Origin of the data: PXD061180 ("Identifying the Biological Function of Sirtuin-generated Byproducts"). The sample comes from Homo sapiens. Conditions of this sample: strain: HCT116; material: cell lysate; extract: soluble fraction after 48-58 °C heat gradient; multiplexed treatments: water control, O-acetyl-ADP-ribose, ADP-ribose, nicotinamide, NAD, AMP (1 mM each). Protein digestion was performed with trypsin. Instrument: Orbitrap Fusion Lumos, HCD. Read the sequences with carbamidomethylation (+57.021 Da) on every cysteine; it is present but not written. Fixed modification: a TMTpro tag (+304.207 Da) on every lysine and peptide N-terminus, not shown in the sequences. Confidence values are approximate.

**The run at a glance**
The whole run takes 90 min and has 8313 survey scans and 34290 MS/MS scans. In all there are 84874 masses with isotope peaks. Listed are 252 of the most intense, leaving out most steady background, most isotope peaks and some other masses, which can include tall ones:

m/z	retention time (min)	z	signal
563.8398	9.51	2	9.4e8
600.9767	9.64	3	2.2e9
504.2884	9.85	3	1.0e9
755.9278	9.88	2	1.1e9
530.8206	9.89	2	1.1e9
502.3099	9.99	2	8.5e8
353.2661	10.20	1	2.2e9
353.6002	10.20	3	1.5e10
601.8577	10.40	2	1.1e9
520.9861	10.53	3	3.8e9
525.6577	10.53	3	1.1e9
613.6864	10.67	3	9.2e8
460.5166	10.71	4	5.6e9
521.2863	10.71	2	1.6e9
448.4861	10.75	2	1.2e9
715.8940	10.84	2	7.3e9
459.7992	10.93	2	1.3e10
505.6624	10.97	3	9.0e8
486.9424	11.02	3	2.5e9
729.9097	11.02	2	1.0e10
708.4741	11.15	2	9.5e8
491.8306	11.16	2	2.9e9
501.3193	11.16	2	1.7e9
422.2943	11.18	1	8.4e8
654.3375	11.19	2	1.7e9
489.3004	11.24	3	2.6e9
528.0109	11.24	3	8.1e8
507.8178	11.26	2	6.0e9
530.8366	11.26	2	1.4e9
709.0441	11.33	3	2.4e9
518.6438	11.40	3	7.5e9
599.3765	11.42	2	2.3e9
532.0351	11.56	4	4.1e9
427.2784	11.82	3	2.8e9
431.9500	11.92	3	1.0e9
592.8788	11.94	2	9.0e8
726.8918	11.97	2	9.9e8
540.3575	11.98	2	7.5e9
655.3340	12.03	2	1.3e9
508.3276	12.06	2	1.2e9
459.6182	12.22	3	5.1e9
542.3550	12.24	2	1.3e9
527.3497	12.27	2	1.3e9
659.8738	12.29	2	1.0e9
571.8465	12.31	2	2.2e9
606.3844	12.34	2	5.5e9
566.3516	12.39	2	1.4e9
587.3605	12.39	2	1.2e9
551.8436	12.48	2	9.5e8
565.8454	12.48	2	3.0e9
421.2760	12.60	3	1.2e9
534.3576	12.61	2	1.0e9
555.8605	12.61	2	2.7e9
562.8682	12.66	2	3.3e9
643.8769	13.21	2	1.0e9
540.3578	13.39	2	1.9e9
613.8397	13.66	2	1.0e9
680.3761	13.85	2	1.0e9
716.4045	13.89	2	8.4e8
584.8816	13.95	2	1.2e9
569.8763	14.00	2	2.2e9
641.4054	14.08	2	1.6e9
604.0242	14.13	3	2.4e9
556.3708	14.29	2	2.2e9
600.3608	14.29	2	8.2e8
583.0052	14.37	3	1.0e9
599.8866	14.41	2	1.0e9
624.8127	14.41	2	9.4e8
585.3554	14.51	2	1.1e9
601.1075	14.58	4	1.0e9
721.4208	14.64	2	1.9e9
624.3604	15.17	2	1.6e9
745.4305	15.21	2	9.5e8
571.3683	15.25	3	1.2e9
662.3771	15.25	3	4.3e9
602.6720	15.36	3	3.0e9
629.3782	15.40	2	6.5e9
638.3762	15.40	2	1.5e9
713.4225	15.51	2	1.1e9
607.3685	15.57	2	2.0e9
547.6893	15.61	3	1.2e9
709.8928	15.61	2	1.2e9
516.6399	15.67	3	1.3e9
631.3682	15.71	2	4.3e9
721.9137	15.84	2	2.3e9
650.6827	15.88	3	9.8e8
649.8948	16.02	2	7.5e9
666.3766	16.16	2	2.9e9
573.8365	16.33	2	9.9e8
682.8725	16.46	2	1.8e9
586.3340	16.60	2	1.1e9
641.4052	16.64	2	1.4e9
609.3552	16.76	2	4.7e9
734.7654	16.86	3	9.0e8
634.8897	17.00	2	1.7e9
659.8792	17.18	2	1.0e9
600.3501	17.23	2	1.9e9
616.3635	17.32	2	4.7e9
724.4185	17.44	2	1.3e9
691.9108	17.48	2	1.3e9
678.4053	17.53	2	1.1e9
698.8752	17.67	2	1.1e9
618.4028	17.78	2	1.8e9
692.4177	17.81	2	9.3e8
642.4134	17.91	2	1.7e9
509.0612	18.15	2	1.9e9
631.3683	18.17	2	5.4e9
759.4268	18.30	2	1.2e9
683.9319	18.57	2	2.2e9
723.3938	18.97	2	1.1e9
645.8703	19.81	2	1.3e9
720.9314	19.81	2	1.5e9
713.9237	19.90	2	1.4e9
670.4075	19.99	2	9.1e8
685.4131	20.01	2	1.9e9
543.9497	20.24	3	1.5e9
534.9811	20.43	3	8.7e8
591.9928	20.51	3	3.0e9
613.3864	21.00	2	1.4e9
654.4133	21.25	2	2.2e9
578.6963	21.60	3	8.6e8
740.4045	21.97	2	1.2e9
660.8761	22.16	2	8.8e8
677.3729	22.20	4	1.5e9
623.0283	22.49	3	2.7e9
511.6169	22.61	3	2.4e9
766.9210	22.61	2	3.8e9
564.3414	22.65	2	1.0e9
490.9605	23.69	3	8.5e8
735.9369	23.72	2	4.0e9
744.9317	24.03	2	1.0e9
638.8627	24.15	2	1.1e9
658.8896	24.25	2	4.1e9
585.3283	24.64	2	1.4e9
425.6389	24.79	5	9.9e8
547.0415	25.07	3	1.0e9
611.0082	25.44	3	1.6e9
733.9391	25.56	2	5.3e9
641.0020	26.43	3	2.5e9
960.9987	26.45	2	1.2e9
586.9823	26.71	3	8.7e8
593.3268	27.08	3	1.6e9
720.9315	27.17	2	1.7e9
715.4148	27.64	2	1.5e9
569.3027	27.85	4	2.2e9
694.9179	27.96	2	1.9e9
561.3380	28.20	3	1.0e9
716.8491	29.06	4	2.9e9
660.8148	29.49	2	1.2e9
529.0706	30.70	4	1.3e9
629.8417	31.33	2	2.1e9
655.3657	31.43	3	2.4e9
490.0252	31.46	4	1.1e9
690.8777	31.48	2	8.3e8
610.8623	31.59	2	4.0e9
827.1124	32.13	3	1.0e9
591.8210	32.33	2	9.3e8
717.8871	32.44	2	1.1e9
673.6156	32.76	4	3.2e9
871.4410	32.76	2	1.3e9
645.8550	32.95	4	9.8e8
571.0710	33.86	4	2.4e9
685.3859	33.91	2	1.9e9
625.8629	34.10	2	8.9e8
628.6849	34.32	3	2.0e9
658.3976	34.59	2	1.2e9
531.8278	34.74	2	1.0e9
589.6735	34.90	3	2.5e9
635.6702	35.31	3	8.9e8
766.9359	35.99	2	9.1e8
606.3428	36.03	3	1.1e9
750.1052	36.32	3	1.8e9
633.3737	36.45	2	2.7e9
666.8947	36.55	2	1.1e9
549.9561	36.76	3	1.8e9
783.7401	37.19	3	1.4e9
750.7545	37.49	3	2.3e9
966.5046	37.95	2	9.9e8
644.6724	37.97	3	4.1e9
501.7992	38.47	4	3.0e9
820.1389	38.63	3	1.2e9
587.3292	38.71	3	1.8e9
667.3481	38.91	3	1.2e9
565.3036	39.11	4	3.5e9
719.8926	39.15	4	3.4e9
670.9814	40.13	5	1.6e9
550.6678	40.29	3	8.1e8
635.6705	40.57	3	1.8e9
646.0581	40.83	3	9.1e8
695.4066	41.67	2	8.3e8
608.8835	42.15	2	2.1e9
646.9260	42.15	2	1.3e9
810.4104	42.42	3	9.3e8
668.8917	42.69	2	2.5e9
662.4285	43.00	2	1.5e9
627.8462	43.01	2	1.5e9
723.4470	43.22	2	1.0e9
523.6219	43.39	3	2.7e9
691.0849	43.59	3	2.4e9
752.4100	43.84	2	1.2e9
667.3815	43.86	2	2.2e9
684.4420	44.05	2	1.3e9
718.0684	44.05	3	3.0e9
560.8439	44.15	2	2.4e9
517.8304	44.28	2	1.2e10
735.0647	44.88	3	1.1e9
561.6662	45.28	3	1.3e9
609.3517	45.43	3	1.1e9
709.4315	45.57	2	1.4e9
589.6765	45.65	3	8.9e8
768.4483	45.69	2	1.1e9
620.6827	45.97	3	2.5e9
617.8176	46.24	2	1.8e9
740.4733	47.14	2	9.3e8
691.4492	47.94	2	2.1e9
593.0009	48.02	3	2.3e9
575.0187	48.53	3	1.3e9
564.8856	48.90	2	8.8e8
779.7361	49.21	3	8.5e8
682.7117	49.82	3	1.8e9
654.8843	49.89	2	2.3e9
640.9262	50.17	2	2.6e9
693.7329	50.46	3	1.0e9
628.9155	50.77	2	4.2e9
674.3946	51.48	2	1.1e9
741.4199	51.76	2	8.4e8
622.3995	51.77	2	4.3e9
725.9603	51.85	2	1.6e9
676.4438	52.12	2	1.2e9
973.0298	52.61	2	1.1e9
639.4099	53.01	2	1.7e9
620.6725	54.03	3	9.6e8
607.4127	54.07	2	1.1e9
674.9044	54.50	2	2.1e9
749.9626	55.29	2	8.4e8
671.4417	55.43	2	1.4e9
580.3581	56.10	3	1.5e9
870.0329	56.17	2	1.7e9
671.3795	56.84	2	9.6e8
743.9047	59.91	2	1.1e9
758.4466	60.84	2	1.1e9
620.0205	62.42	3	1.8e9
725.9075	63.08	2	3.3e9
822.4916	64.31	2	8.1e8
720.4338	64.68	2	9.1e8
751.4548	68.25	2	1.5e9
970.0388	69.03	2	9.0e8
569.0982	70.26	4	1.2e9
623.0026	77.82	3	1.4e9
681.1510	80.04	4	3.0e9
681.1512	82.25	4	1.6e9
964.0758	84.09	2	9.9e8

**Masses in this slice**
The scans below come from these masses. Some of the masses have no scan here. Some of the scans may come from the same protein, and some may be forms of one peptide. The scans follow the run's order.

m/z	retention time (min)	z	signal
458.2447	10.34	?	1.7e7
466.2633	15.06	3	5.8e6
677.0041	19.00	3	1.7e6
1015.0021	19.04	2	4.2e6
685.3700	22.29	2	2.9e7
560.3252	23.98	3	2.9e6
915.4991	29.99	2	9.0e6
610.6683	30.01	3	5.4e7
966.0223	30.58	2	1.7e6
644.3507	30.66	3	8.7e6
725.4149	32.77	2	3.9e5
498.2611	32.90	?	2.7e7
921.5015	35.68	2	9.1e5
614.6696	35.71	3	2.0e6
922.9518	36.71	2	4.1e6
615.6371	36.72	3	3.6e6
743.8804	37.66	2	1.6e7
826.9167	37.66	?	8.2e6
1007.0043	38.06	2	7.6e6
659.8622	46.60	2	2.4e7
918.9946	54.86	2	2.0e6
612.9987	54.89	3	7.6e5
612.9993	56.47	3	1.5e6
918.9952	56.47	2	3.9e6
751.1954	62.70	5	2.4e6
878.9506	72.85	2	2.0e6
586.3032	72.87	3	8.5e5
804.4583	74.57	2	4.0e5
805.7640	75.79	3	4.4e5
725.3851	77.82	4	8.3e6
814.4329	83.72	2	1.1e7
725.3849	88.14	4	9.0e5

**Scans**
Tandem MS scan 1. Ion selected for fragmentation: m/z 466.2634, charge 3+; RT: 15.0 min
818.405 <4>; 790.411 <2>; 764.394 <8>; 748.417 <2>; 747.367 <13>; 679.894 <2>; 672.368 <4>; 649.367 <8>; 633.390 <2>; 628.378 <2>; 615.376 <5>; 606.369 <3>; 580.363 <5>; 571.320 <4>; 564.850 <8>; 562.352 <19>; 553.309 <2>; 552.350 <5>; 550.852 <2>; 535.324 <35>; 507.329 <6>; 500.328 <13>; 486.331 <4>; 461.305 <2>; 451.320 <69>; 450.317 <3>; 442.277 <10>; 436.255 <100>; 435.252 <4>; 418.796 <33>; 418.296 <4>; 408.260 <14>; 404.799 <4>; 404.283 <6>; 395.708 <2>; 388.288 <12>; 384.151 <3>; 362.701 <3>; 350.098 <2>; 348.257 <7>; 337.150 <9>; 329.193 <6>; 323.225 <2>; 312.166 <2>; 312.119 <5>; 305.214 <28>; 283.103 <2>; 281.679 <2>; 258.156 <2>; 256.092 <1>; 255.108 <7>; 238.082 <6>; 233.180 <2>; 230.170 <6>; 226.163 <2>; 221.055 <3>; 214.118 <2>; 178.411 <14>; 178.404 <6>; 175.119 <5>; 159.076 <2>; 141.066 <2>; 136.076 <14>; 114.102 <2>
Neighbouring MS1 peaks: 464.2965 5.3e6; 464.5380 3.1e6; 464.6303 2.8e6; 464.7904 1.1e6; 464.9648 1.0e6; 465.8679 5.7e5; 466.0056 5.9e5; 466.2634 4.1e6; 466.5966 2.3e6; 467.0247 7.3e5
Peak identities: {"b1": 436.255, "y1": 451.320, "b2": 535.324, "whole tag": 305.214, "y2": 562.352, "a1": 408.260, "b4-NH3": 747.367, "b3": 649.367, "b4": 764.394, "a2": 507.329, "y3-H2O": 615.376, "b5-NH3": 818.405, "VN internal": 214.118, "y2²⁺": 281.679, "y4": 748.417, "y3": 633.390, "y1²⁺": 226.163}
Assignment: MVNDAE(-h2o)K, probability 0.85
Protein: Endoplasmic reticulum chaperone BiP (HSPA5, P11021)

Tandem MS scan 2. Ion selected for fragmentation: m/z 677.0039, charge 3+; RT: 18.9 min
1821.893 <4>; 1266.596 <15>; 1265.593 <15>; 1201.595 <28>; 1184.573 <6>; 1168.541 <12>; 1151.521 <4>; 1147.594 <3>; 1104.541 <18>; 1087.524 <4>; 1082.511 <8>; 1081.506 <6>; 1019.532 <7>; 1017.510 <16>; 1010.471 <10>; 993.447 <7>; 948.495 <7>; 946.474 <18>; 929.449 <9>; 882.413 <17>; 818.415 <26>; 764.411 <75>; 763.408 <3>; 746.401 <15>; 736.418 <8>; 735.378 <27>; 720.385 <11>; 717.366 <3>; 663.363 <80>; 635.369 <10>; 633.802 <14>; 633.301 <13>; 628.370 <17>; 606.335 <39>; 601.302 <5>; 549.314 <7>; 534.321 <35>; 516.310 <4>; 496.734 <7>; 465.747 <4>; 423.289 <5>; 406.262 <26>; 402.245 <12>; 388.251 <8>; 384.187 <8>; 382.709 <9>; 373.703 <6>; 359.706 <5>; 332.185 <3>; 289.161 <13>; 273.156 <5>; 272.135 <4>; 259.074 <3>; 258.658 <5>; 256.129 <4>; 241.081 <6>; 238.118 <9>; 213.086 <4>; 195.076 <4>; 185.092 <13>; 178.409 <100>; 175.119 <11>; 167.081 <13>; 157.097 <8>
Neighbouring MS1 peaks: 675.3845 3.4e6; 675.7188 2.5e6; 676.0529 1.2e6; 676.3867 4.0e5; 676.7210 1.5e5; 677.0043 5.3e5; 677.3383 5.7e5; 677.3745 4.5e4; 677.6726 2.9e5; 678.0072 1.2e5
Peak identities: {"b3": 663.363, "b4": 764.411, "y5": 606.335, "b2": 534.321, "y11-CH4SO": 1201.595, "y6": 735.378, "y7-CH4SO": 818.415, "b1": 406.262, "y10-CH4SO": 1104.541, "y8-CH4SO": 946.474, "y7": 882.413, "y9-CH4SO": 1017.510, "b4-H2O": 746.401, "y11+i": 1266.596, "y11": 1265.593, "y11²⁺+i": 633.802, "PS-H2O internal": 167.081, "y2": 289.161, "y11²⁺": 633.301, "PS internal": 185.092, "y10": 1168.541, "y3": 402.245, "y1": 175.119, "a3": 635.369, "y8": 1010.471, "PSA-H2O internal": 238.118, "a4": 736.418, "PS-CO internal": 157.097, "y9+i": 1082.511, "PSAQ internal": 384.187, "y4": 549.314, "b7": 1019.532, "y8-H2O²⁺": 496.734, "b6": 948.495, "y8-NH3": 993.447, "y9": 1081.506, "y11-CH4SO²⁺": 601.302, "y2-NH3": 272.135, "PSA internal": 256.129, "y10-NH3": 1151.521, "b2-H2O": 516.310, "b8": 1147.594, "y6-H2O": 717.366}
Assignment: TQETPSAQM(ox)EGFLNR, probability 0.99
Protein: Spectrin beta chain, non-erythrocytic 1 (SPTBN1, Q01082)

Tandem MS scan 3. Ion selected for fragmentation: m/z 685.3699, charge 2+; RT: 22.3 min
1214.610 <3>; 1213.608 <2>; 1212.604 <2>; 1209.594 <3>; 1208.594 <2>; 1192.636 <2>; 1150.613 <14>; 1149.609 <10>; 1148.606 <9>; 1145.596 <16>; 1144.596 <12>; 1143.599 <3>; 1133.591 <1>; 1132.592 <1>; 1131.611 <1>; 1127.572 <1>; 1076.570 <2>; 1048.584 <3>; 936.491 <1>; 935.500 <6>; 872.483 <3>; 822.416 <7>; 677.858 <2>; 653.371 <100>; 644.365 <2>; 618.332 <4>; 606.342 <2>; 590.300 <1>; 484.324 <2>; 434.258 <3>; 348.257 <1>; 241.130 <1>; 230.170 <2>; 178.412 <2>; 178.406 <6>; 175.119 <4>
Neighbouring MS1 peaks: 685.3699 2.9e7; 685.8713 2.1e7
Peak identities: {"p-CH4SO²⁺": 653.371, "b5": 822.416, "b6": 935.500, "y1": 175.119, "y8-CH4SO": 872.483, "b7": 1048.584, "b1": 434.258, "y4-CH4SO": 484.324, "b3": 606.342, "y8": 936.491}
Assignment: ETASELLM(ox)R, probability 0.90
Protein: Spectrin beta chain, non-erythrocytic 1 (SPTBN1, Q01082)

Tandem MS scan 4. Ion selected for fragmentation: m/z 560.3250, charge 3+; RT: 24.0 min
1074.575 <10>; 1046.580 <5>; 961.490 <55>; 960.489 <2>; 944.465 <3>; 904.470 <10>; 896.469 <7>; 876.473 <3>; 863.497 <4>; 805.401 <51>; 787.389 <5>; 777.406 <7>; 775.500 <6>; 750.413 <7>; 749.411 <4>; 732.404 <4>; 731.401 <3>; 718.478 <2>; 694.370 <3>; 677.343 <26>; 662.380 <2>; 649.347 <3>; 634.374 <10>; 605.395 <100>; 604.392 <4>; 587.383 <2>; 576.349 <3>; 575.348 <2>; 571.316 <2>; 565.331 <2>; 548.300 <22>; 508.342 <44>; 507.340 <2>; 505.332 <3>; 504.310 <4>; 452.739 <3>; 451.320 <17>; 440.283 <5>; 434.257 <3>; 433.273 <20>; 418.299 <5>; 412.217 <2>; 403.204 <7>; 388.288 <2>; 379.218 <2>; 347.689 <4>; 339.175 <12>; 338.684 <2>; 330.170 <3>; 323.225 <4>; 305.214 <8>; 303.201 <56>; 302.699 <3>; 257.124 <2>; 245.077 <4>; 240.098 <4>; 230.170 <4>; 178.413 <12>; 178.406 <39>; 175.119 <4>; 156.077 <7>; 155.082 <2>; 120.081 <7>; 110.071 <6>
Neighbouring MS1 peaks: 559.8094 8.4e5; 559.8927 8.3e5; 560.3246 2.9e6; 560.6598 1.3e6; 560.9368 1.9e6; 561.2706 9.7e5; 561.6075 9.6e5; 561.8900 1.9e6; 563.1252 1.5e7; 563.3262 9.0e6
Peak identities: {"y3": 605.395, "y3²⁺": 303.201, "b6": 961.490, "b4": 805.401, "y2": 508.342, "b3": 677.343, "b2": 548.300, "b1": 433.273, "y1": 451.320, "b7": 1074.575, "b5": 904.470, "whole tag": 305.214, "a4": 777.406, "y5": 775.500, "a7": 1046.580, "b4-H2O": 787.389, "DE internal": 245.077, "b6-NH3": 944.465, "a5": 876.473, "a3": 649.347, "y3-H2O": 587.383, "y4": 718.478, "PG internal": 155.082}
Assignment: QDEQVGLPGK, probability 0.99
Protein: DNA topoisomerase 2-alpha (TOP2A, P11388)

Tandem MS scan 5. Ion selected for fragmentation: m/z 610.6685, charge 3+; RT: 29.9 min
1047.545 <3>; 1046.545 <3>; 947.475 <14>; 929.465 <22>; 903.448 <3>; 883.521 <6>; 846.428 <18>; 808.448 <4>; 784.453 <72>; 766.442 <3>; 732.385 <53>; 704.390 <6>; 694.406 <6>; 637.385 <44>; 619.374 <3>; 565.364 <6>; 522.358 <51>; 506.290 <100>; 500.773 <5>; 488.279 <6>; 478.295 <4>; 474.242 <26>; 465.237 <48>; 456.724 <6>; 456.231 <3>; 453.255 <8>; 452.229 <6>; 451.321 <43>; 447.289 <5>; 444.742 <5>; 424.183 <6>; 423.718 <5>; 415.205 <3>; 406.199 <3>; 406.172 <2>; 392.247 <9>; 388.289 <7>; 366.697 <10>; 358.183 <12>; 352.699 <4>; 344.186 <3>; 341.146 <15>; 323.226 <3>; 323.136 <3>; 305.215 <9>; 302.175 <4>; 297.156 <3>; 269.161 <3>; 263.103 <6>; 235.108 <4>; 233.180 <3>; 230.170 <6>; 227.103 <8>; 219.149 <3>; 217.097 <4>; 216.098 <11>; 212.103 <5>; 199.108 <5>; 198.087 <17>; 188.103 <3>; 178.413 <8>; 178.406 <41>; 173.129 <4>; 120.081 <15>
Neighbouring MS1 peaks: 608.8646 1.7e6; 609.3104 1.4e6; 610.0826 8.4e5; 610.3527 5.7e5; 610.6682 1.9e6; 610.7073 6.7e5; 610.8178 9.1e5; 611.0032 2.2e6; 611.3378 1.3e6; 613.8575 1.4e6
Peak identities: {"b2": 506.290, "y4": 784.453, "b4": 732.385, "y2": 522.358, "y3": 637.385, "y1": 451.321, "b6-H2O": 929.465, "b5": 846.428, "NT-H2O internal": 198.087, "Imm-F": 120.081, "NPE internal": 341.146, "b6": 947.475, "NT internal": 216.098, "whole tag": 305.215, "b1": 392.247, "PE internal": 227.103, "a4": 704.390, "y5": 883.521, "FD internal": 263.103, "b2-H2O": 488.279, "NP internal": 212.103, "PE-CO internal": 199.108, "a2": 478.295, "FD-CO internal": 235.108, "NPE-H2O internal": 323.136, "y4-H2O": 766.442, "b7+i": 1047.545, "b7": 1046.545, "y3-H2O": 619.374, "NT-CO internal": 188.103}
Assignment: SNPENTVFDAK, probability 0.99
Protein: Endoplasmic reticulum chaperone BiP (HSPA5, P11021)

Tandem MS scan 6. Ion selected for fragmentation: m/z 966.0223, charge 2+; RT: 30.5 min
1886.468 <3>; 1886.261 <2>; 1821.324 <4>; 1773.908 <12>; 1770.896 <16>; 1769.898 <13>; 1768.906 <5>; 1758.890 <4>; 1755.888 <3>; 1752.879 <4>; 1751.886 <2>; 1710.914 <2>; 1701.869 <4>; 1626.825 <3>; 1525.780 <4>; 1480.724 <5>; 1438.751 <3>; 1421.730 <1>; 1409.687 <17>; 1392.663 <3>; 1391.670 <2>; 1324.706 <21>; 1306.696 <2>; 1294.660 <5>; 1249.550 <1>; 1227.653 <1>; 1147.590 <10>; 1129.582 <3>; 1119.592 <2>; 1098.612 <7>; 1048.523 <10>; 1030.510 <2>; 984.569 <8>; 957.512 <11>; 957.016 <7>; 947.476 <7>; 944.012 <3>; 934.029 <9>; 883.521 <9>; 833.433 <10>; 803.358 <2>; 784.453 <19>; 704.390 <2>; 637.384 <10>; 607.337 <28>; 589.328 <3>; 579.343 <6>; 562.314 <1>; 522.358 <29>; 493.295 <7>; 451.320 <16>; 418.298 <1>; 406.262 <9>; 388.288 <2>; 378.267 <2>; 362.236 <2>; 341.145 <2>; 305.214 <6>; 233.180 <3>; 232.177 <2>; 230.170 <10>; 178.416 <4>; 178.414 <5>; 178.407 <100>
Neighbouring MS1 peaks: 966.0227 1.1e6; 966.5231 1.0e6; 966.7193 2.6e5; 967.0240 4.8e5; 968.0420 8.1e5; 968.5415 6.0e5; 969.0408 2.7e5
Against scan 5, the neutral mass is about 101.05 Da heavier. The peaks in common include scan 5's y1, y2, y3, y4 and y5. Shifted by that mass: that scan's b1 to 493.295 (b2 here), b2 to 607.337 (b3 here), b4 to 833.433 (b5 here), b5 to 947.476 (b6 here), b6 to 1048.523 (b7 here).
Peak identities: {"y2": 522.358, "b3": 607.337, "y9": 1324.706, "y4": 784.453, "b10": 1409.687, "y1": 451.320, "p-NH3²⁺": 957.512, "b7": 1048.523, "y3": 637.384, "b5": 833.433, "b8": 1147.590, "b1": 406.262, "y5": 883.521, "y6": 984.569, "b6": 947.476, "y7": 1098.612, "p-H2O²⁺": 957.016, "b2": 493.295, "whole tag": 305.214, "a3": 579.343, "b9": 1294.660, "b11": 1480.724, "y11": 1525.780, "b8-H2O": 1129.582, "b3-H2O": 589.328, "b10-NH3": 1392.663, "y10": 1438.751, "b7-H2O": 1030.510, "y9-H2O": 1306.696, "a1": 378.267, "b10-H2O": 1391.670, "NPE internal": 341.145, "a8": 1119.592, "b4": 704.390, "y8": 1227.653, "y10-NH3": 1421.730}
Assignment: TSNPENTVFDAK, probability 0.99
Protein: Endoplasmic reticulum chaperone BiP (HSPA5, P11021)

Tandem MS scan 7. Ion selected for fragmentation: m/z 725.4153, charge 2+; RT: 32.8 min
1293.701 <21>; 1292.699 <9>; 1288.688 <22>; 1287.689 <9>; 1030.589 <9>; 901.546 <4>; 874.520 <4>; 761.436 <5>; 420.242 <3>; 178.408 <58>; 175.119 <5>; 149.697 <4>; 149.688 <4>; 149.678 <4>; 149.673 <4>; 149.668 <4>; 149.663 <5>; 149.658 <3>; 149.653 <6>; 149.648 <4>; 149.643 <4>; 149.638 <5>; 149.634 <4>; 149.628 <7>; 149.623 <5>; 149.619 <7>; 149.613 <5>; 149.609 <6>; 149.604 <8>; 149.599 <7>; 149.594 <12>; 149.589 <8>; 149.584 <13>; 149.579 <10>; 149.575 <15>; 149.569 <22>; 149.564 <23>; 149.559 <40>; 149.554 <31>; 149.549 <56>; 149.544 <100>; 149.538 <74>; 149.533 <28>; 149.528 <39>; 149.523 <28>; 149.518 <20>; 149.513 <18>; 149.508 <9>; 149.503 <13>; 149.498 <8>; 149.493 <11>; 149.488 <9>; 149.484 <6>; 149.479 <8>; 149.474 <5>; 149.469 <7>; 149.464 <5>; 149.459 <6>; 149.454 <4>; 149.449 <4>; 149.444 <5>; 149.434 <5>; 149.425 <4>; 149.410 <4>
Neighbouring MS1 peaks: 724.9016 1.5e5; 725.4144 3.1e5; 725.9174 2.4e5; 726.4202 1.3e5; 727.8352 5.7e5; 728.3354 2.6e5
Peak identities: {"y10": 1030.589, "b4": 761.436, "y1": 175.119, "y9": 901.546, "b5": 874.520, "b1": 420.242}
Assignment: DEIVLVGGSTR, probability 0.50
Protein: Endoplasmic reticulum chaperone BiP (HSPA5, P11021), if the peptide is right

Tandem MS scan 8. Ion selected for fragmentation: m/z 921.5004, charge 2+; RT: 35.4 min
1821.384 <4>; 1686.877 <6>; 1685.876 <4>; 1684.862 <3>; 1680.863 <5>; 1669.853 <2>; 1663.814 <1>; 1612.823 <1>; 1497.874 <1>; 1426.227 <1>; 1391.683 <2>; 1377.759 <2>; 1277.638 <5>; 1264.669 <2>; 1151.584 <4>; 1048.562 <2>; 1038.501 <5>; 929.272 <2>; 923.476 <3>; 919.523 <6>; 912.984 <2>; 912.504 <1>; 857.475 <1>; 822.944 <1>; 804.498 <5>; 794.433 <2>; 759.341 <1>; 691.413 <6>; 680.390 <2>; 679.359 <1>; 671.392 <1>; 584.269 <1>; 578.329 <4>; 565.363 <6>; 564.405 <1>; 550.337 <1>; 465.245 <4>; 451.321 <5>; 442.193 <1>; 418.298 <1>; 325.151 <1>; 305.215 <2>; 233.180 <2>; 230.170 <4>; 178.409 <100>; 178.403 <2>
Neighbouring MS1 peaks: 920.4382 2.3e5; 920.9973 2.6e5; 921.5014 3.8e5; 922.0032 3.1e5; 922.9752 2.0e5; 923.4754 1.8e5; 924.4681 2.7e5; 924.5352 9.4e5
Peak identities: {"y2": 565.363, "b3": 691.413, "b5": 919.523, "y6": 1038.501, "b4": 804.498, "b8": 1277.638, "y1": 451.321, "y7": 1151.584, "b1": 465.245, "b2": 578.329, "y5": 923.476, "whole tag": 305.215, "b9": 1391.683, "y8": 1264.669, "p-NH3²⁺": 912.984, "b6": 1048.562, "y9": 1377.759, "y4": 794.433, "y3": 680.390, "a2": 550.337}
Assignment: CILIDENDNK, probability 0.99
Protein: Isopentenyl-diphosphate Delta-isomerase 1 (IDI1, Q13907)

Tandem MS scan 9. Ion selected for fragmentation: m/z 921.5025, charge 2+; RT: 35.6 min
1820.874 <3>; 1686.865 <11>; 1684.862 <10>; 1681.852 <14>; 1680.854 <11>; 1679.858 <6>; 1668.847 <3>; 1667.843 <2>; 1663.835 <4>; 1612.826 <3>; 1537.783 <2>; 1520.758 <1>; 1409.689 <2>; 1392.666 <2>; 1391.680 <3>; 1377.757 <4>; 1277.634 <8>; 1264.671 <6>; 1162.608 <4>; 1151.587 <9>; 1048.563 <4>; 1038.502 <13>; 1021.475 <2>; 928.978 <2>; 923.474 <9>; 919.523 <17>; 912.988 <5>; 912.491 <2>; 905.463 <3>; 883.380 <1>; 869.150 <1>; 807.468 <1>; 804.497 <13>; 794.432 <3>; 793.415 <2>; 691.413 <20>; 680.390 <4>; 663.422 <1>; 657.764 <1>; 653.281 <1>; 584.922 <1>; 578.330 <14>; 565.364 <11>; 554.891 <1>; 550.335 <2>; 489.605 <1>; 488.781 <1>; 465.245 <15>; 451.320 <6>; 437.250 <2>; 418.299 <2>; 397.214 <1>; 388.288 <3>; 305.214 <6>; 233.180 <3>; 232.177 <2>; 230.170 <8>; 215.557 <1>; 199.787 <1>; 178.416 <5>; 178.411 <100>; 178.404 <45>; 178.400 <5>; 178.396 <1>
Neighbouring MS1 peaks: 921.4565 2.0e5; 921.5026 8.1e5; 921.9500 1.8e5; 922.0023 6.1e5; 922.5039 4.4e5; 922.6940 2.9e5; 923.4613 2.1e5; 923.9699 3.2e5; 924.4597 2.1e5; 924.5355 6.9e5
The same precursor as scan 8 and at about the same time. Recurring here: that scan's y2, y3, y4, y5, y6, y7, y8 and y9.
Peak identities: {"b3": 691.413, "b5": 919.523, "b1": 465.245, "b2": 578.330, "y6": 1038.502, "b4": 804.497, "y2": 565.364, "y7": 1151.587, "y5": 923.474, "b8": 1277.634, "y1": 451.320, "y8": 1264.671, "whole tag": 305.214, "p-NH3²⁺": 912.988, "y9": 1377.757, "b6": 1048.563, "y3": 680.390, "b7": 1162.608, "y4": 794.432, "b9": 1391.680, "y5-H2O": 905.463, "a2": 550.335, "y6-NH3": 1021.475, "a1": 437.250, "p-H2O²⁺": 912.491, "a3": 663.422}
Assignment: CILIDENDNK, probability 0.99
Protein: Isopentenyl-diphosphate Delta-isomerase 1 (IDI1, Q13907)

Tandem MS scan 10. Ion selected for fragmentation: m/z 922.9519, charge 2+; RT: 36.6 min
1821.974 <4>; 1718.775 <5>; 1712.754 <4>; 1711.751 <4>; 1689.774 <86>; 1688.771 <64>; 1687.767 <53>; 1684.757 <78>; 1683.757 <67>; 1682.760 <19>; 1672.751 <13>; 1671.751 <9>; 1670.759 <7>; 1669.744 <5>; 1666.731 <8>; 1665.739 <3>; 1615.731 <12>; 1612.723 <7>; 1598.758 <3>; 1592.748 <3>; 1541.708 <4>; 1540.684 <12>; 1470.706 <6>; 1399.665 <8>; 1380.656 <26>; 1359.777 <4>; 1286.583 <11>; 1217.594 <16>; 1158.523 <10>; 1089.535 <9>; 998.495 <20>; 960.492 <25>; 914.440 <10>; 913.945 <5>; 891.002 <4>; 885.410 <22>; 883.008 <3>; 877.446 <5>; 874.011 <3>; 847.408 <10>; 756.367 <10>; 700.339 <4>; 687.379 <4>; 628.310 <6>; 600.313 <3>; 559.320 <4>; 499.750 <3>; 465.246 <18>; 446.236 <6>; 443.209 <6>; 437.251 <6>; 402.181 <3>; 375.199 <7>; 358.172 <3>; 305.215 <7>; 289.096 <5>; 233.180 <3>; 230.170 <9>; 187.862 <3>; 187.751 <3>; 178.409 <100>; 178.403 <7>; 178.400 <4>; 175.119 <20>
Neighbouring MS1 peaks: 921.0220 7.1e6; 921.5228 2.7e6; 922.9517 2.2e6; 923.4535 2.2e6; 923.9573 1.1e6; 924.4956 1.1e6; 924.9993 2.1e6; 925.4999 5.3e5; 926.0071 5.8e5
Peak identities: {"y11": 1380.656, "y8": 960.492, "b4": 885.410, "y1": 175.119, "b5": 998.495, "b1": 465.246, "y10": 1217.594, "b7": 1286.583, "b3": 756.367, "y7": 847.408, "p-NH3²⁺": 914.440, "b6": 1158.523, "y9": 1089.535, "b8": 1399.665, "whole tag": 305.215, "y3": 375.199, "y4": 446.236, "b9": 1470.706, "a1": 437.251, "b2": 628.310, "p-H2O²⁺": 913.945, "y5": 559.320, "y6": 687.379, "y3-NH3": 358.172, "LCQ internal": 402.181, "a2": 600.313}
Assignment: CYQELCQLAAER, probability 0.99
Protein: Spectrin beta chain, non-erythrocytic 1 (SPTBN1, Q01082)

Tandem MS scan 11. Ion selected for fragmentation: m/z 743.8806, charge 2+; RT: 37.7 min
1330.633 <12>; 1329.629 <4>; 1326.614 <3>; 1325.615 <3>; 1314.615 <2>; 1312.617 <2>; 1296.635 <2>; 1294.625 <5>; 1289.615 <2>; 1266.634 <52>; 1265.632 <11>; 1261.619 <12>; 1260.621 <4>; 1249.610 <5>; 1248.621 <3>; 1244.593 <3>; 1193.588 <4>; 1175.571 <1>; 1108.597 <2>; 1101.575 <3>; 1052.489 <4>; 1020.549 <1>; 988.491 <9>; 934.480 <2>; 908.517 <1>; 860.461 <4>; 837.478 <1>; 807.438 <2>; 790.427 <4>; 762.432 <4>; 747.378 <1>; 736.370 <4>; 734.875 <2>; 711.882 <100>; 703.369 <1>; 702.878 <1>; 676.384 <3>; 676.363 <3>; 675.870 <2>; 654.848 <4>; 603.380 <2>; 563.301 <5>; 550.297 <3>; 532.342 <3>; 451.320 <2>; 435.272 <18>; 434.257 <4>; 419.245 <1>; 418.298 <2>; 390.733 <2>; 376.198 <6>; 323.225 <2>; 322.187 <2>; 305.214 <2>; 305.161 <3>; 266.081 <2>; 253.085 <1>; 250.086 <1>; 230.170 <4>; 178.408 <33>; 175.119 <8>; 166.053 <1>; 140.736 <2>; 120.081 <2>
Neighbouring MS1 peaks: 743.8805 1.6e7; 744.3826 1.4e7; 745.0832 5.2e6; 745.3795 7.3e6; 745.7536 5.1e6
Peak identities: {"p-CH4SO²⁺": 711.882, "y3": 435.272, "b6-CH4SO": 988.491, "y1": 175.119, "b2": 563.301, "b8-H2O": 1294.625, "b6": 1052.489, "b4": 790.427, "b1": 434.257, "a4": 762.432, "y7-CH4SO": 860.461, "y2-NH3": 305.161, "b3": 676.384, "b7-CH4SO": 1101.575, "y4": 550.297, "Imm-F": 120.081, "whole tag": 305.214, "p-H2O²⁺": 734.875, "y2": 322.187, "y6-CH4SO": 747.378}
Assignment: EELNM(ox)DLFR, probability 0.99
Protein: Endoplasmic reticulum chaperone BiP (HSPA5, P11021)

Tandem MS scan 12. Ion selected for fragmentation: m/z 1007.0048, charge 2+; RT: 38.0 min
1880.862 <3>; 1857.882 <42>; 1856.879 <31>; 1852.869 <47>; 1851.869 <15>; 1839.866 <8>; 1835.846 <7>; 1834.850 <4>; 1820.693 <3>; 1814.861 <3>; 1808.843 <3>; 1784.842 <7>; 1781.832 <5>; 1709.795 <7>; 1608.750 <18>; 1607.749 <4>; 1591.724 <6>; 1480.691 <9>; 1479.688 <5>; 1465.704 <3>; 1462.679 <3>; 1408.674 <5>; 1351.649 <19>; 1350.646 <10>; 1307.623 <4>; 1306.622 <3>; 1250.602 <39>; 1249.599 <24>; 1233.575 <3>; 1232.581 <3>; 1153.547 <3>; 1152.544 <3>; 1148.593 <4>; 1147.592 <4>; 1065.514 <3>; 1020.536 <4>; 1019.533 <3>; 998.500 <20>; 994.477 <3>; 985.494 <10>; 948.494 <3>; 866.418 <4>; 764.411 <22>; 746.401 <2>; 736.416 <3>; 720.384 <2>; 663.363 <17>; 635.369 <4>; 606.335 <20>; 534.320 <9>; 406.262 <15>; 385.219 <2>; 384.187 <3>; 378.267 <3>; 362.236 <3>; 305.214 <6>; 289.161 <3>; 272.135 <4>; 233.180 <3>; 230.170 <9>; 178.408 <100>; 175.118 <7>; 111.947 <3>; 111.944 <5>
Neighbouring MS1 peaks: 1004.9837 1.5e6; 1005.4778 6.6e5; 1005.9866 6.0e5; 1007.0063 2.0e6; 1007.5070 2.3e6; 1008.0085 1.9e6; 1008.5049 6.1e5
Compared with scan 2, the neutral mass is about 15.99 Da lighter. The peaks in common include scan 2's b3, b4, b6, b7, b8, y1, y2 and y5. Moved by the same mass: scan 2's y7 to 866.418, y8 to 994.477, y9 to 1065.514, y10 to 1152.544, y11 to 1249.599.
Peak identities: {"y11": 1249.599, "b4": 764.411, "y5": 606.335, "p-NH3²⁺": 998.500, "b3": 663.363, "b1": 406.262, "y12": 1350.646, "b2": 534.320, "y13+i": 1480.691, "y1": 175.118, "whole tag": 305.214, "y13": 1479.688, "y2-NH3": 272.135, "y14": 1607.749, "a3": 635.369, "y7": 866.418, "b8+i": 1148.593, "b8": 1147.592, "y9": 1065.514, "b6": 948.494, "a4": 736.416, "y11-NH3+i": 1233.575, "b7": 1019.533, "y8": 994.477, "PSAQ internal": 384.187, "y10+i": 1153.547, "y2": 289.161, "a1": 378.267, "y10": 1152.544, "y11-NH3": 1232.581, "y3-NH3": 385.219, "b4-H2O": 746.401}
Assignment: TQETPSAQMEGFLNR, probability 0.99
Protein: Spectrin beta chain, non-erythrocytic 1 (SPTBN1, Q01082)

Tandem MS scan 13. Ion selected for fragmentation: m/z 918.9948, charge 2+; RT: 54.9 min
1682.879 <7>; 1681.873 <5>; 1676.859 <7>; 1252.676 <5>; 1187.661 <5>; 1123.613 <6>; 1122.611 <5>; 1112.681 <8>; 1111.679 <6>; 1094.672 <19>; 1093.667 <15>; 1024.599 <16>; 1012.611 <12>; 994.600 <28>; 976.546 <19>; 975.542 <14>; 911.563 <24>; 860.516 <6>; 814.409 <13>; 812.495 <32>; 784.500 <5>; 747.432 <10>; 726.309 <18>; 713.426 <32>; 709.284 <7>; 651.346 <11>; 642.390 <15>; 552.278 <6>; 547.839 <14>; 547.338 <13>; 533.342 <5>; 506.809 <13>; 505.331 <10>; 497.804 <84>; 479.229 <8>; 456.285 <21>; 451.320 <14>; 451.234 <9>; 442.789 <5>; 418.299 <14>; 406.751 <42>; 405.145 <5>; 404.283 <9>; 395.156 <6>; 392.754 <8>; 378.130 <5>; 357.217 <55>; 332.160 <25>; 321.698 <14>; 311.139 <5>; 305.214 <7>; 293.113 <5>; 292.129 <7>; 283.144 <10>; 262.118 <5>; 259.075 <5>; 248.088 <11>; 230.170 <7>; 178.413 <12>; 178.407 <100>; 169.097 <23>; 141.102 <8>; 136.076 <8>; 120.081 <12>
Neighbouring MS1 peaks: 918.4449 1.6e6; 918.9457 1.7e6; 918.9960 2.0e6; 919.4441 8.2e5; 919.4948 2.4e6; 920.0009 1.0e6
Peak identities: {"b7-H2O²⁺": 497.804, "b5": 812.495, "b4": 713.426, "b7-H2O": 994.600, "PAY internal": 332.160, "b6": 911.563, "b8-H2O+i": 1094.672, "y6": 726.309, "b8-H2O": 1093.667, "b3": 642.390, "b8-H2O²⁺+i": 547.839, "b7²⁺": 506.809, "b8-H2O²⁺": 547.338, "Imm-F": 120.081, "b7": 1012.611, "y2": 248.088, "b2": 505.331, "b1": 404.283, "Imm-Y": 136.076, "b8+i": 1112.681, "PAYF internal": 479.229, "y6-NH3": 709.284, "whole tag": 305.214, "y3": 395.156, "b8": 1111.679, "a5": 784.500, "y3-NH3": 378.130}
Assignment: VTHAVVTVPAYFND, probability 0.99
Protein: Endoplasmic reticulum chaperone BiP (HSPA5, P11021)

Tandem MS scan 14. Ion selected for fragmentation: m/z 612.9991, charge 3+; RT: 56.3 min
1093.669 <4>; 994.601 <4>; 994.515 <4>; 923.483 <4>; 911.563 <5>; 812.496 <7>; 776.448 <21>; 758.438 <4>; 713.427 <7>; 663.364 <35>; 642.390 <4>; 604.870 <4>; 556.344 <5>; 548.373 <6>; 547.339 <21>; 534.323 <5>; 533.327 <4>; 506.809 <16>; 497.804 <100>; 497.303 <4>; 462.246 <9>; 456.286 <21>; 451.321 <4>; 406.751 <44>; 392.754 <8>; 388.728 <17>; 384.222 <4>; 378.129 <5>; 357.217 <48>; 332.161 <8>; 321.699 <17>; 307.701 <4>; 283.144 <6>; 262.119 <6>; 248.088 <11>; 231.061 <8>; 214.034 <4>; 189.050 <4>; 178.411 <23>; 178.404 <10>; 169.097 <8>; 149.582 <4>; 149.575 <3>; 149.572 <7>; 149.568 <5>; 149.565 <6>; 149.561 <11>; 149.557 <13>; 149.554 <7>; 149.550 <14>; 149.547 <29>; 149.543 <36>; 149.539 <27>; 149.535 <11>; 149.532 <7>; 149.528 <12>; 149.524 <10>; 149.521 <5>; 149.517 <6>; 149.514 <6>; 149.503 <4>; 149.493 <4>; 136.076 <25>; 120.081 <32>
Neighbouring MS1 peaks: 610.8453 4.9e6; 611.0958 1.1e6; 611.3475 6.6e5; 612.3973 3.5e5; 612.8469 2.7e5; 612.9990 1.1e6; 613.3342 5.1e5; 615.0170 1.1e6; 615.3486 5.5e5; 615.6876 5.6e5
The same neutral mass as scan 13, at another charge. Shared peaks include scan 13's b3, b4, b5, b6, b7²⁺ and y2.
Peak identities: {"b7-H2O²⁺": 497.804, "b4²⁺": 357.217, "b5²⁺": 406.751, "Imm-F": 120.081, "Imm-Y": 136.076, "b8-H2O²⁺": 547.339, "b6²⁺": 456.286, "b3²⁺": 321.699, "b7²⁺": 506.809, "y2": 248.088, "y2-NH3": 231.061, "PA internal": 169.097, "PAY internal": 332.161, "b5": 812.496, "b4": 713.427, "FN internal": 262.119, "b6": 911.563, "y3-NH3": 378.129, "b8²⁺": 556.344, "b9²⁺": 604.870, "b3": 642.390, "b8-H2O": 1093.669, "b7-H2O": 994.601}
Assignment: VTHAVVTVPAYFND, probability 0.99
Protein: Endoplasmic reticulum chaperone BiP (HSPA5, P11021)

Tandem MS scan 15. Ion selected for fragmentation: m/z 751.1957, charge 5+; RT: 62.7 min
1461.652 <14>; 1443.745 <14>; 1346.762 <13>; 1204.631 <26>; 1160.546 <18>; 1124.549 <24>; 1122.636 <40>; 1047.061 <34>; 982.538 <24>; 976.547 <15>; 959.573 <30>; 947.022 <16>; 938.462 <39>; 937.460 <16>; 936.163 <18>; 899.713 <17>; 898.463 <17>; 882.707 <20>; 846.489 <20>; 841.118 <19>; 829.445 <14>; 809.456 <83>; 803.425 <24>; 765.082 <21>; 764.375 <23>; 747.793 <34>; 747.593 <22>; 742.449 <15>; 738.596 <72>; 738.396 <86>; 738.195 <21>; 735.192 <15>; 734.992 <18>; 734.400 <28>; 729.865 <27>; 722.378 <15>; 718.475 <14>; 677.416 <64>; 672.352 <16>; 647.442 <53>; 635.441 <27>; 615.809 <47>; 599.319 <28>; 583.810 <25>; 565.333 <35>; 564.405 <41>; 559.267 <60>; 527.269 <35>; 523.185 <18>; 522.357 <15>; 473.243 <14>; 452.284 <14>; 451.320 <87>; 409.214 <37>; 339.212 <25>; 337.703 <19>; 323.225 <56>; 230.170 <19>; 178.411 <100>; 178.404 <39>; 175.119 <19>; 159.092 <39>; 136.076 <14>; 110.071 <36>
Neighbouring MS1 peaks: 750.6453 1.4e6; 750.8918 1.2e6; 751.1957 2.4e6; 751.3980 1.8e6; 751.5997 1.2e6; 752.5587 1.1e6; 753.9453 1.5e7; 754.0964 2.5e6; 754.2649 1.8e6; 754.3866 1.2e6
Peak identities: no ion series assigned
Assignment: no peptide assigned

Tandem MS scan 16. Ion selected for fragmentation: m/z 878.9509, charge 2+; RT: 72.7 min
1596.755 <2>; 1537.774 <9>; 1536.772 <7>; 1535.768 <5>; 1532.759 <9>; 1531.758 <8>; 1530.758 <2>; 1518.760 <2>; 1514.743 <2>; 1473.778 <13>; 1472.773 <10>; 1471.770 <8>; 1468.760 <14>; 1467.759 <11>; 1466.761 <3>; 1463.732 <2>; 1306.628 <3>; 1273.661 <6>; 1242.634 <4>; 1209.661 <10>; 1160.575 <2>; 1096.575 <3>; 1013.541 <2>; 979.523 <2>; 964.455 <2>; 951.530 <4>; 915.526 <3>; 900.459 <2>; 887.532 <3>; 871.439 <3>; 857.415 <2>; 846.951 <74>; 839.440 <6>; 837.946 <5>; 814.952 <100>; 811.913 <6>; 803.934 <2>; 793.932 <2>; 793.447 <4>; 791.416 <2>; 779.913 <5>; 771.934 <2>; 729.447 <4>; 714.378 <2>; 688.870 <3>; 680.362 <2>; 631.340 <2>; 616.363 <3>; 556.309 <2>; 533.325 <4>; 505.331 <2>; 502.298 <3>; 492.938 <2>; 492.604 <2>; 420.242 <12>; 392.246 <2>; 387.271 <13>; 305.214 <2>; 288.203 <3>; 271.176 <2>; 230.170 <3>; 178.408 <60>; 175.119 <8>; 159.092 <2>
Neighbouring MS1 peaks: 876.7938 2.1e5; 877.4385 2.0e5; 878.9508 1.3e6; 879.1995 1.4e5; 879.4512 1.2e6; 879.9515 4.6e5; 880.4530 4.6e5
Peak identities: {"p-CH4SO²⁺": 846.951, "y3": 387.271, "b1": 420.242, "y1": 175.119, "y10-CH4SO": 1273.661, "b2": 533.325, "b4": 793.447, "a5": 951.530, "b4-CH4SO": 729.447, "b8-CH4SO": 1306.628, "y2": 288.203, "b5-CH4SO": 915.526, "y4": 502.298, "b3-CH4SO": 616.363, "a2": 505.331, "b5": 979.523, "y7-CH4SO": 900.459, "y9-CH4SO": 1160.575, "y8-CH4SO": 1013.541, "y6-CH4SO": 714.378, "y5": 631.340, "y2-NH3": 271.176, "whole tag": 305.214, "a1": 392.246, "y7": 964.455, "Imm-W": 159.092, "b3": 680.362}
Assignment: DLM(ox)LWM(ox)EDVIR, probability 0.90
Protein: Spectrin beta chain, non-erythrocytic 1 (SPTBN1, Q01082)

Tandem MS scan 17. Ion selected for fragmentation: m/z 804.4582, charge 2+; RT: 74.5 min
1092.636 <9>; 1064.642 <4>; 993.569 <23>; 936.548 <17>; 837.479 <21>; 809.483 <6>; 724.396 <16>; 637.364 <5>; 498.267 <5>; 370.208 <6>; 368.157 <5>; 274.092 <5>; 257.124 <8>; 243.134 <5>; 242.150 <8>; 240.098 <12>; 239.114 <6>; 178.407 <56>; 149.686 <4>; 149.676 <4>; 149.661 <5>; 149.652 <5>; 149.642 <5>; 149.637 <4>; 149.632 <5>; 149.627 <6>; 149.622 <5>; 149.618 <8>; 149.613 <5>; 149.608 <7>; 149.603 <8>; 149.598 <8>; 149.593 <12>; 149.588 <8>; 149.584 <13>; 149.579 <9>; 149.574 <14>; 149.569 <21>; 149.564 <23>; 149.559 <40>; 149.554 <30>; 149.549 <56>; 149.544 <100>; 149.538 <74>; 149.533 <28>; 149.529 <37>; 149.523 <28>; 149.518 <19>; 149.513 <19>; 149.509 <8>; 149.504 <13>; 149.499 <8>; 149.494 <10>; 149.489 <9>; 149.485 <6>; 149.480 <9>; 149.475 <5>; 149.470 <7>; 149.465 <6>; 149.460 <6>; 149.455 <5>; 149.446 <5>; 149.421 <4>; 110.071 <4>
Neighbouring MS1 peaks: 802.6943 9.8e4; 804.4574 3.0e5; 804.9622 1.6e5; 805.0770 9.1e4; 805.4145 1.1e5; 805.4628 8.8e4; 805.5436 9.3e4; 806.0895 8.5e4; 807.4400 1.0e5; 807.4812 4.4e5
Peak identities: {"b7": 993.569, "b5": 837.479, "b6": 936.548, "b4": 724.396, "b8": 1092.636, "y2-H2O": 242.150, "y3-H2O": 370.208, "a5": 809.483, "b3": 637.364, "y2-NH3": 243.134, "y4-H2O": 498.267, "a8": 1064.642}
Assignment: FANSLVGVQQQL, probability 0.85
Protein: Spectrin beta chain, non-erythrocytic 1 (SPTBN1, Q01082)

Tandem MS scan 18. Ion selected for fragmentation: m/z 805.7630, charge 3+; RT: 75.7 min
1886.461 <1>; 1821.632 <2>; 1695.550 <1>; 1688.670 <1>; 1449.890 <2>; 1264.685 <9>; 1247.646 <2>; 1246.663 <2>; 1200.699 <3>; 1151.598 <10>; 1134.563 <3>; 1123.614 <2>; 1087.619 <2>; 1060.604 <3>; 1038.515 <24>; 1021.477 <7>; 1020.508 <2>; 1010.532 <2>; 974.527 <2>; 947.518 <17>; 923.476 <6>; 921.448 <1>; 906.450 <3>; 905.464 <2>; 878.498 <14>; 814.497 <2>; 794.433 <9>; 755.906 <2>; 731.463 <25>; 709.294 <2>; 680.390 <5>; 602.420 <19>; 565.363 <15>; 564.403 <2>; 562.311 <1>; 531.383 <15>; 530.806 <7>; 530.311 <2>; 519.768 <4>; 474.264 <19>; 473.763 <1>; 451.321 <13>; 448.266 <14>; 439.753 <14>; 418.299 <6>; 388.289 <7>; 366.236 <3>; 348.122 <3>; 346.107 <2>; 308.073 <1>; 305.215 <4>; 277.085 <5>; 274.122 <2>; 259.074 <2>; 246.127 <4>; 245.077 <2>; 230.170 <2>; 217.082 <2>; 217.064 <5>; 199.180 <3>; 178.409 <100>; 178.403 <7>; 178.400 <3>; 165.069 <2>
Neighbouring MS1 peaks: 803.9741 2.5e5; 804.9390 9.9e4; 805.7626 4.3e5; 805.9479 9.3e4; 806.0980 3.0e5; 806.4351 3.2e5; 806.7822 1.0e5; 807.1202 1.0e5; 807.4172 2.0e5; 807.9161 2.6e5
Compared with scan 9, this peptide measures about 573.28 Da heavier. Shared peaks include scan 9's y1, y2, y3, y4 and y5.
Peak identities: {"b4": 731.463, "b3": 602.420, "y2": 565.363, "b2": 531.383, "b5": 878.498, "y1": 451.321, "y4": 794.433, "y6-NH3": 1021.477, "y5": 923.476, "b1": 418.299, "y3": 680.390, "EM(ox) internal": 277.085, "CI-CO internal": 246.127, "whole tag": 305.215, "y7-NH3": 1134.563, "y5-NH3": 906.450, "b8-CH4SO": 1200.699, "AEM(ox) internal": 348.122, "b6-CH4SO": 974.527, "b7-CH4SO": 1087.619, "y8-NH3": 1247.646, "b5-CH4SO": 814.497, "CI internal": 274.122, "DE-CO internal": 217.082, "EM(ox)-H2O internal": 259.074, "y5-H2O": 905.464, "DE internal": 245.077, "M(ox)C internal": 308.073}
Assignment: LLAEM(ox)CILIDENDNK, probability 0.99
Protein: Isopentenyl-diphosphate Delta-isomerase 1 (IDI1, Q13907)

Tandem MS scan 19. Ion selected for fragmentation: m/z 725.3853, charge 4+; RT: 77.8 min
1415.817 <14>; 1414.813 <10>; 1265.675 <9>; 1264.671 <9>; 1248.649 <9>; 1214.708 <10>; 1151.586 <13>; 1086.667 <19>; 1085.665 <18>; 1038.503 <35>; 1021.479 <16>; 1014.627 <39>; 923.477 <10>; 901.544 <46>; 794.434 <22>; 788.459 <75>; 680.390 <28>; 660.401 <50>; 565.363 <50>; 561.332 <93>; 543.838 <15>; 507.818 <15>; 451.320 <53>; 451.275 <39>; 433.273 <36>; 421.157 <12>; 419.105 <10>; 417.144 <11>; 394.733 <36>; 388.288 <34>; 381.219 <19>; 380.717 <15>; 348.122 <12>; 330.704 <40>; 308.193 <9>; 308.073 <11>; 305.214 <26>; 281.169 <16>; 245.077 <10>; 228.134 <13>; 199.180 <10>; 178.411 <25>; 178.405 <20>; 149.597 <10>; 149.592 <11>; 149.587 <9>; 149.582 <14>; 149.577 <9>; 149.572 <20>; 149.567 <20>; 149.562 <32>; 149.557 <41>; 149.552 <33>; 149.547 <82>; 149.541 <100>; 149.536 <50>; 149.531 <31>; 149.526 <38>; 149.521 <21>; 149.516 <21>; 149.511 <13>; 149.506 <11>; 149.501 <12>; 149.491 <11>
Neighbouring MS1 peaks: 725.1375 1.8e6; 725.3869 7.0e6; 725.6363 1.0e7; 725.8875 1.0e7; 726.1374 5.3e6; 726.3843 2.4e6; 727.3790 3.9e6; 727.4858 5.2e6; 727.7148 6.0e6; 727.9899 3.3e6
Compared with scan 18, this peptide measures about 483.24 Da heavier. Recurring here: that scan's y1, y2, y3, y4 and y5. Shifted by that mass: that scan's b1 to 901.544 (b5 here), b2 to 1014.627 (b6 here), b3 to 1085.665 (b7 here), b4 to 1214.708 (b8 here).
Peak identities: {"b2": 561.332, "b4": 788.459, "y1": 451.320, "y2": 565.363, "b3": 660.401, "b5": 901.544, "b6": 1014.627, "b1": 433.273, "y6": 1038.503, "y3": 680.390, "whole tag": 305.214, "y4": 794.434, "b7+i": 1086.667, "b7": 1085.665, "y6-NH3": 1021.479, "y7": 1151.586, "AEM(ox) internal": 348.122, "M(ox)CI internal": 421.157, "y5": 923.477, "b8": 1214.708, "y8+i": 1265.675, "y8": 1264.671}
Assignment: QQVQLLAEM(ox)CILIDENDNK, probability 0.99
Protein: Isopentenyl-diphosphate Delta-isomerase 1 (IDI1, Q13907)

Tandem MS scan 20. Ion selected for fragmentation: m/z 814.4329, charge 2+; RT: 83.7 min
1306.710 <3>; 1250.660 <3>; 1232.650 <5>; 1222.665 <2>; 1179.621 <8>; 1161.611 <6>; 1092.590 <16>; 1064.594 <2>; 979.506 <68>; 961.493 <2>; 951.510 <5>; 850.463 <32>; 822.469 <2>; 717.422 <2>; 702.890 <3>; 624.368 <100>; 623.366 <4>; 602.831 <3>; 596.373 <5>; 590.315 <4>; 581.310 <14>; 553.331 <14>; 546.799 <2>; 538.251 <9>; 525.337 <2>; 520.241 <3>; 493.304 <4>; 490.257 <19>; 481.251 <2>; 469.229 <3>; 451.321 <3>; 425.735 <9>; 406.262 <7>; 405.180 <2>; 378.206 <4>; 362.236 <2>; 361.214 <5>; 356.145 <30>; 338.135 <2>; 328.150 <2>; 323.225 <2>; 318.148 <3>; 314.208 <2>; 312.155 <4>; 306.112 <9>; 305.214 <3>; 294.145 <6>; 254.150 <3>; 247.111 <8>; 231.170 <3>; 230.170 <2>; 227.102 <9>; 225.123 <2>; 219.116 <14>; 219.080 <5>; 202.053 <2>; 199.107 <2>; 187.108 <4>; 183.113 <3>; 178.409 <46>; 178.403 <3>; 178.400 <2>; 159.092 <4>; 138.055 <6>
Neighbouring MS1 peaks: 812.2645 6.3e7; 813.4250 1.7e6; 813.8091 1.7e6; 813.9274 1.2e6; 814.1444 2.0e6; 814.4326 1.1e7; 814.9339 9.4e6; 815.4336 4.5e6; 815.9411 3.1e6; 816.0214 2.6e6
Peak identities: {"b3": 624.368, "b6": 979.506, "b5": 850.463, "PEE internal": 356.145, "b7": 1092.590, "M(ox)V-CO internal": 219.116, "b2": 553.331, "PE internal": 227.102, "SAM(ox) internal": 306.112, "M(ox)V internal": 247.111, "b8": 1179.621, "b1": 406.262, "b8-H2O": 1161.611, "a6": 951.510, "AM(ox) internal": 219.080, "b9-H2O": 1232.650, "a3": 596.373, "y3": 378.206, "PEEI internal": 469.229, "y2": 231.170, "b9": 1250.660, "whole tag": 305.214, "AM(ox)V internal": 318.148, "PE-CO internal": 199.107, "a7": 1064.594, "b6-H2O": 961.493, "SAM(ox)V internal": 405.180, "a9": 1222.665, "a5": 822.469, "PEE-H2O internal": 338.135, "a2": 525.337, "y3-CH4SO": 314.208}
Assignment: TFAPEEISAM(ox)VL, probability 0.99
Protein: Endoplasmic reticulum chaperone BiP (HSPA5, P11021)

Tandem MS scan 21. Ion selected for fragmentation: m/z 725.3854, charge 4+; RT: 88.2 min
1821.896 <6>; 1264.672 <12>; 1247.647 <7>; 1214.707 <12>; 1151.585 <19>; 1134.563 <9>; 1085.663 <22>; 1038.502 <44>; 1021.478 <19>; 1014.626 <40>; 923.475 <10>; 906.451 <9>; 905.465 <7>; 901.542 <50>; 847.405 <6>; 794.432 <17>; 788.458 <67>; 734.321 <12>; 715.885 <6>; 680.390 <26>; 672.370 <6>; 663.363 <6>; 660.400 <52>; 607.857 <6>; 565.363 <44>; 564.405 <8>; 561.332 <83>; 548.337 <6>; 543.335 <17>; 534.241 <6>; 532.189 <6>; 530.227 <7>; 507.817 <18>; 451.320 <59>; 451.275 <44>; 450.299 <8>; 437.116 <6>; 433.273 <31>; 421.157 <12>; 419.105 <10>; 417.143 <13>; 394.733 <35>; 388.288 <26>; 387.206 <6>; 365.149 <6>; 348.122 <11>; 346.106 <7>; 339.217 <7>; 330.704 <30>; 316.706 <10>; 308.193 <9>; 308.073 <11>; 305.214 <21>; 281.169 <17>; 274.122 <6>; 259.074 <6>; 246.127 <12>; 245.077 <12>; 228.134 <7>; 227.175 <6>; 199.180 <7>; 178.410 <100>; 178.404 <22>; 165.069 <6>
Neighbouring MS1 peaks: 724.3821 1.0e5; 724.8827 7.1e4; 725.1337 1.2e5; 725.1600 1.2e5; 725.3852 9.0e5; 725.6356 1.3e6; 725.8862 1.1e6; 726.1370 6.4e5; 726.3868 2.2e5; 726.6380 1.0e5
The same precursor as scan 19, but 10 min later. Recurring here: that scan's y1, y2, y3, y4, y5, y6, y7 and y8.
Peak identities: {"b2": 561.332, "b4": 788.458, "y1": 451.320, "b3": 660.400, "b5": 901.542, "y2": 565.363, "y6": 1038.502, "b6": 1014.626, "b1": 433.273, "y3": 680.390, "b7": 1085.663, "whole tag": 305.214, "y7": 1151.585, "y6-NH3": 1021.478, "y4": 794.432, "M(ox)CI internal": 421.157, "b8": 1214.707, "CI-CO internal": 246.127, "y8": 1264.672, "DE internal": 245.077, "AEM(ox) internal": 348.122, "M(ox)C internal": 308.073, "EM(ox)C-H2O internal": 419.105, "y5": 923.475, "y7-NH3": 1134.563, "y5-NH3": 906.451, "LL-CO internal": 199.180, "QV internal": 228.134, "y8-NH3": 1247.647, "y5-H2O": 905.465, "CI internal": 274.122, "CIL internal": 387.206, "y3-NH3": 663.363, "y2-NH3": 548.337, "EM(ox)C internal": 437.116, "LL internal": 227.175, "M(ox)CIL internal": 534.241}
Assignment: QQVQLLAEM(ox)CILIDENDNK, probability 0.99
Protein: Isopentenyl-diphosphate Delta-isomerase 1 (IDI1, Q13907)

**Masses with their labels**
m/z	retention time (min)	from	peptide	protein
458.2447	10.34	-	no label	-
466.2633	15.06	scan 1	MVNDAE(-h2o)K	HSPA5
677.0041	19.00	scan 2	TQETPSAQM(ox)EGFLNR	SPTBN1
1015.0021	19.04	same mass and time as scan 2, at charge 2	TQETPSAQM(ox)EGFLNR	SPTBN1
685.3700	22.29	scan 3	ETASELLM(ox)R	SPTBN1
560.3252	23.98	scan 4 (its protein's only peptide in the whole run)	QDEQVGLPGK	TOP2A (rests on one peptide)
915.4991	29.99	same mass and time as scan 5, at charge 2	SNPENTVFDAK	HSPA5
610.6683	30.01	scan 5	SNPENTVFDAK	HSPA5
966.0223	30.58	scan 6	TSNPENTVFDAK	HSPA5
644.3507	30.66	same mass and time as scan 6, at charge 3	TSNPENTVFDAK	HSPA5
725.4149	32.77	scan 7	DEIVLVGGSTR (uncertain)	HSPA5, if the peptide is right
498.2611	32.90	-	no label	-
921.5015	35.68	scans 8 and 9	CILIDENDNK	IDI1
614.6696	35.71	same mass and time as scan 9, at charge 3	CILIDENDNK	IDI1
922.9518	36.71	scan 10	CYQELCQLAAER	SPTBN1
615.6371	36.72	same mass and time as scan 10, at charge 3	CYQELCQLAAER	SPTBN1
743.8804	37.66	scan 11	EELNM(ox)DLFR	HSPA5
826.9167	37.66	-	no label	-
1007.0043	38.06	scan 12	TQETPSAQMEGFLNR	SPTBN1
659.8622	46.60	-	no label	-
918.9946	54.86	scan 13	VTHAVVTVPAYFND	HSPA5
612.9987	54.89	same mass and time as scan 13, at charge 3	VTHAVVTVPAYFND	HSPA5
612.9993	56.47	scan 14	VTHAVVTVPAYFND	HSPA5
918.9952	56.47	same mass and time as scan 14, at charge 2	VTHAVVTVPAYFND	HSPA5
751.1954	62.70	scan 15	no label	-
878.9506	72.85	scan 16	DLM(ox)LWM(ox)EDVIR	SPTBN1
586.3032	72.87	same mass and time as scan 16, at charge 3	DLM(ox)LWM(ox)EDVIR	SPTBN1
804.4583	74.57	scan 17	FANSLVGVQQQL	SPTBN1
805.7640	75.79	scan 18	LLAEM(ox)CILIDENDNK	IDI1
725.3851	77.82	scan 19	QQVQLLAEM(ox)CILIDENDNK	IDI1
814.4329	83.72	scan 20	TFAPEEISAM(ox)VL	HSPA5
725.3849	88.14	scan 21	QQVQLLAEM(ox)CILIDENDNK	IDI1

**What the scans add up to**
- Scans 1, 5, 6, 11, 13, 14 and 20: 6 peptides of Endoplasmic reticulum chaperone BiP (HSPA5, P11021). These scans cover residues 85-96, 139-150, 165-178, 328-336 and 541-547 of its 654 residues. Scan 7 may belong here too.
- Scans 2, 3, 10, 12, 16 and 17: 5 peptides of Spectrin beta chain, non-erythrocytic 1 (SPTBN1, Q01082). These scans cover residues 330-341, 619-630, 1262-1270, 1922-1932 and 2192-2206 of its 2364 residues.
- Scans 8, 9, 18, 19 and 21: 3 peptides of Isopentenyl-diphosphate Delta-isomerase 1 (IDI1, Q13907). These scans cover residues 12-30 of its 227 residues.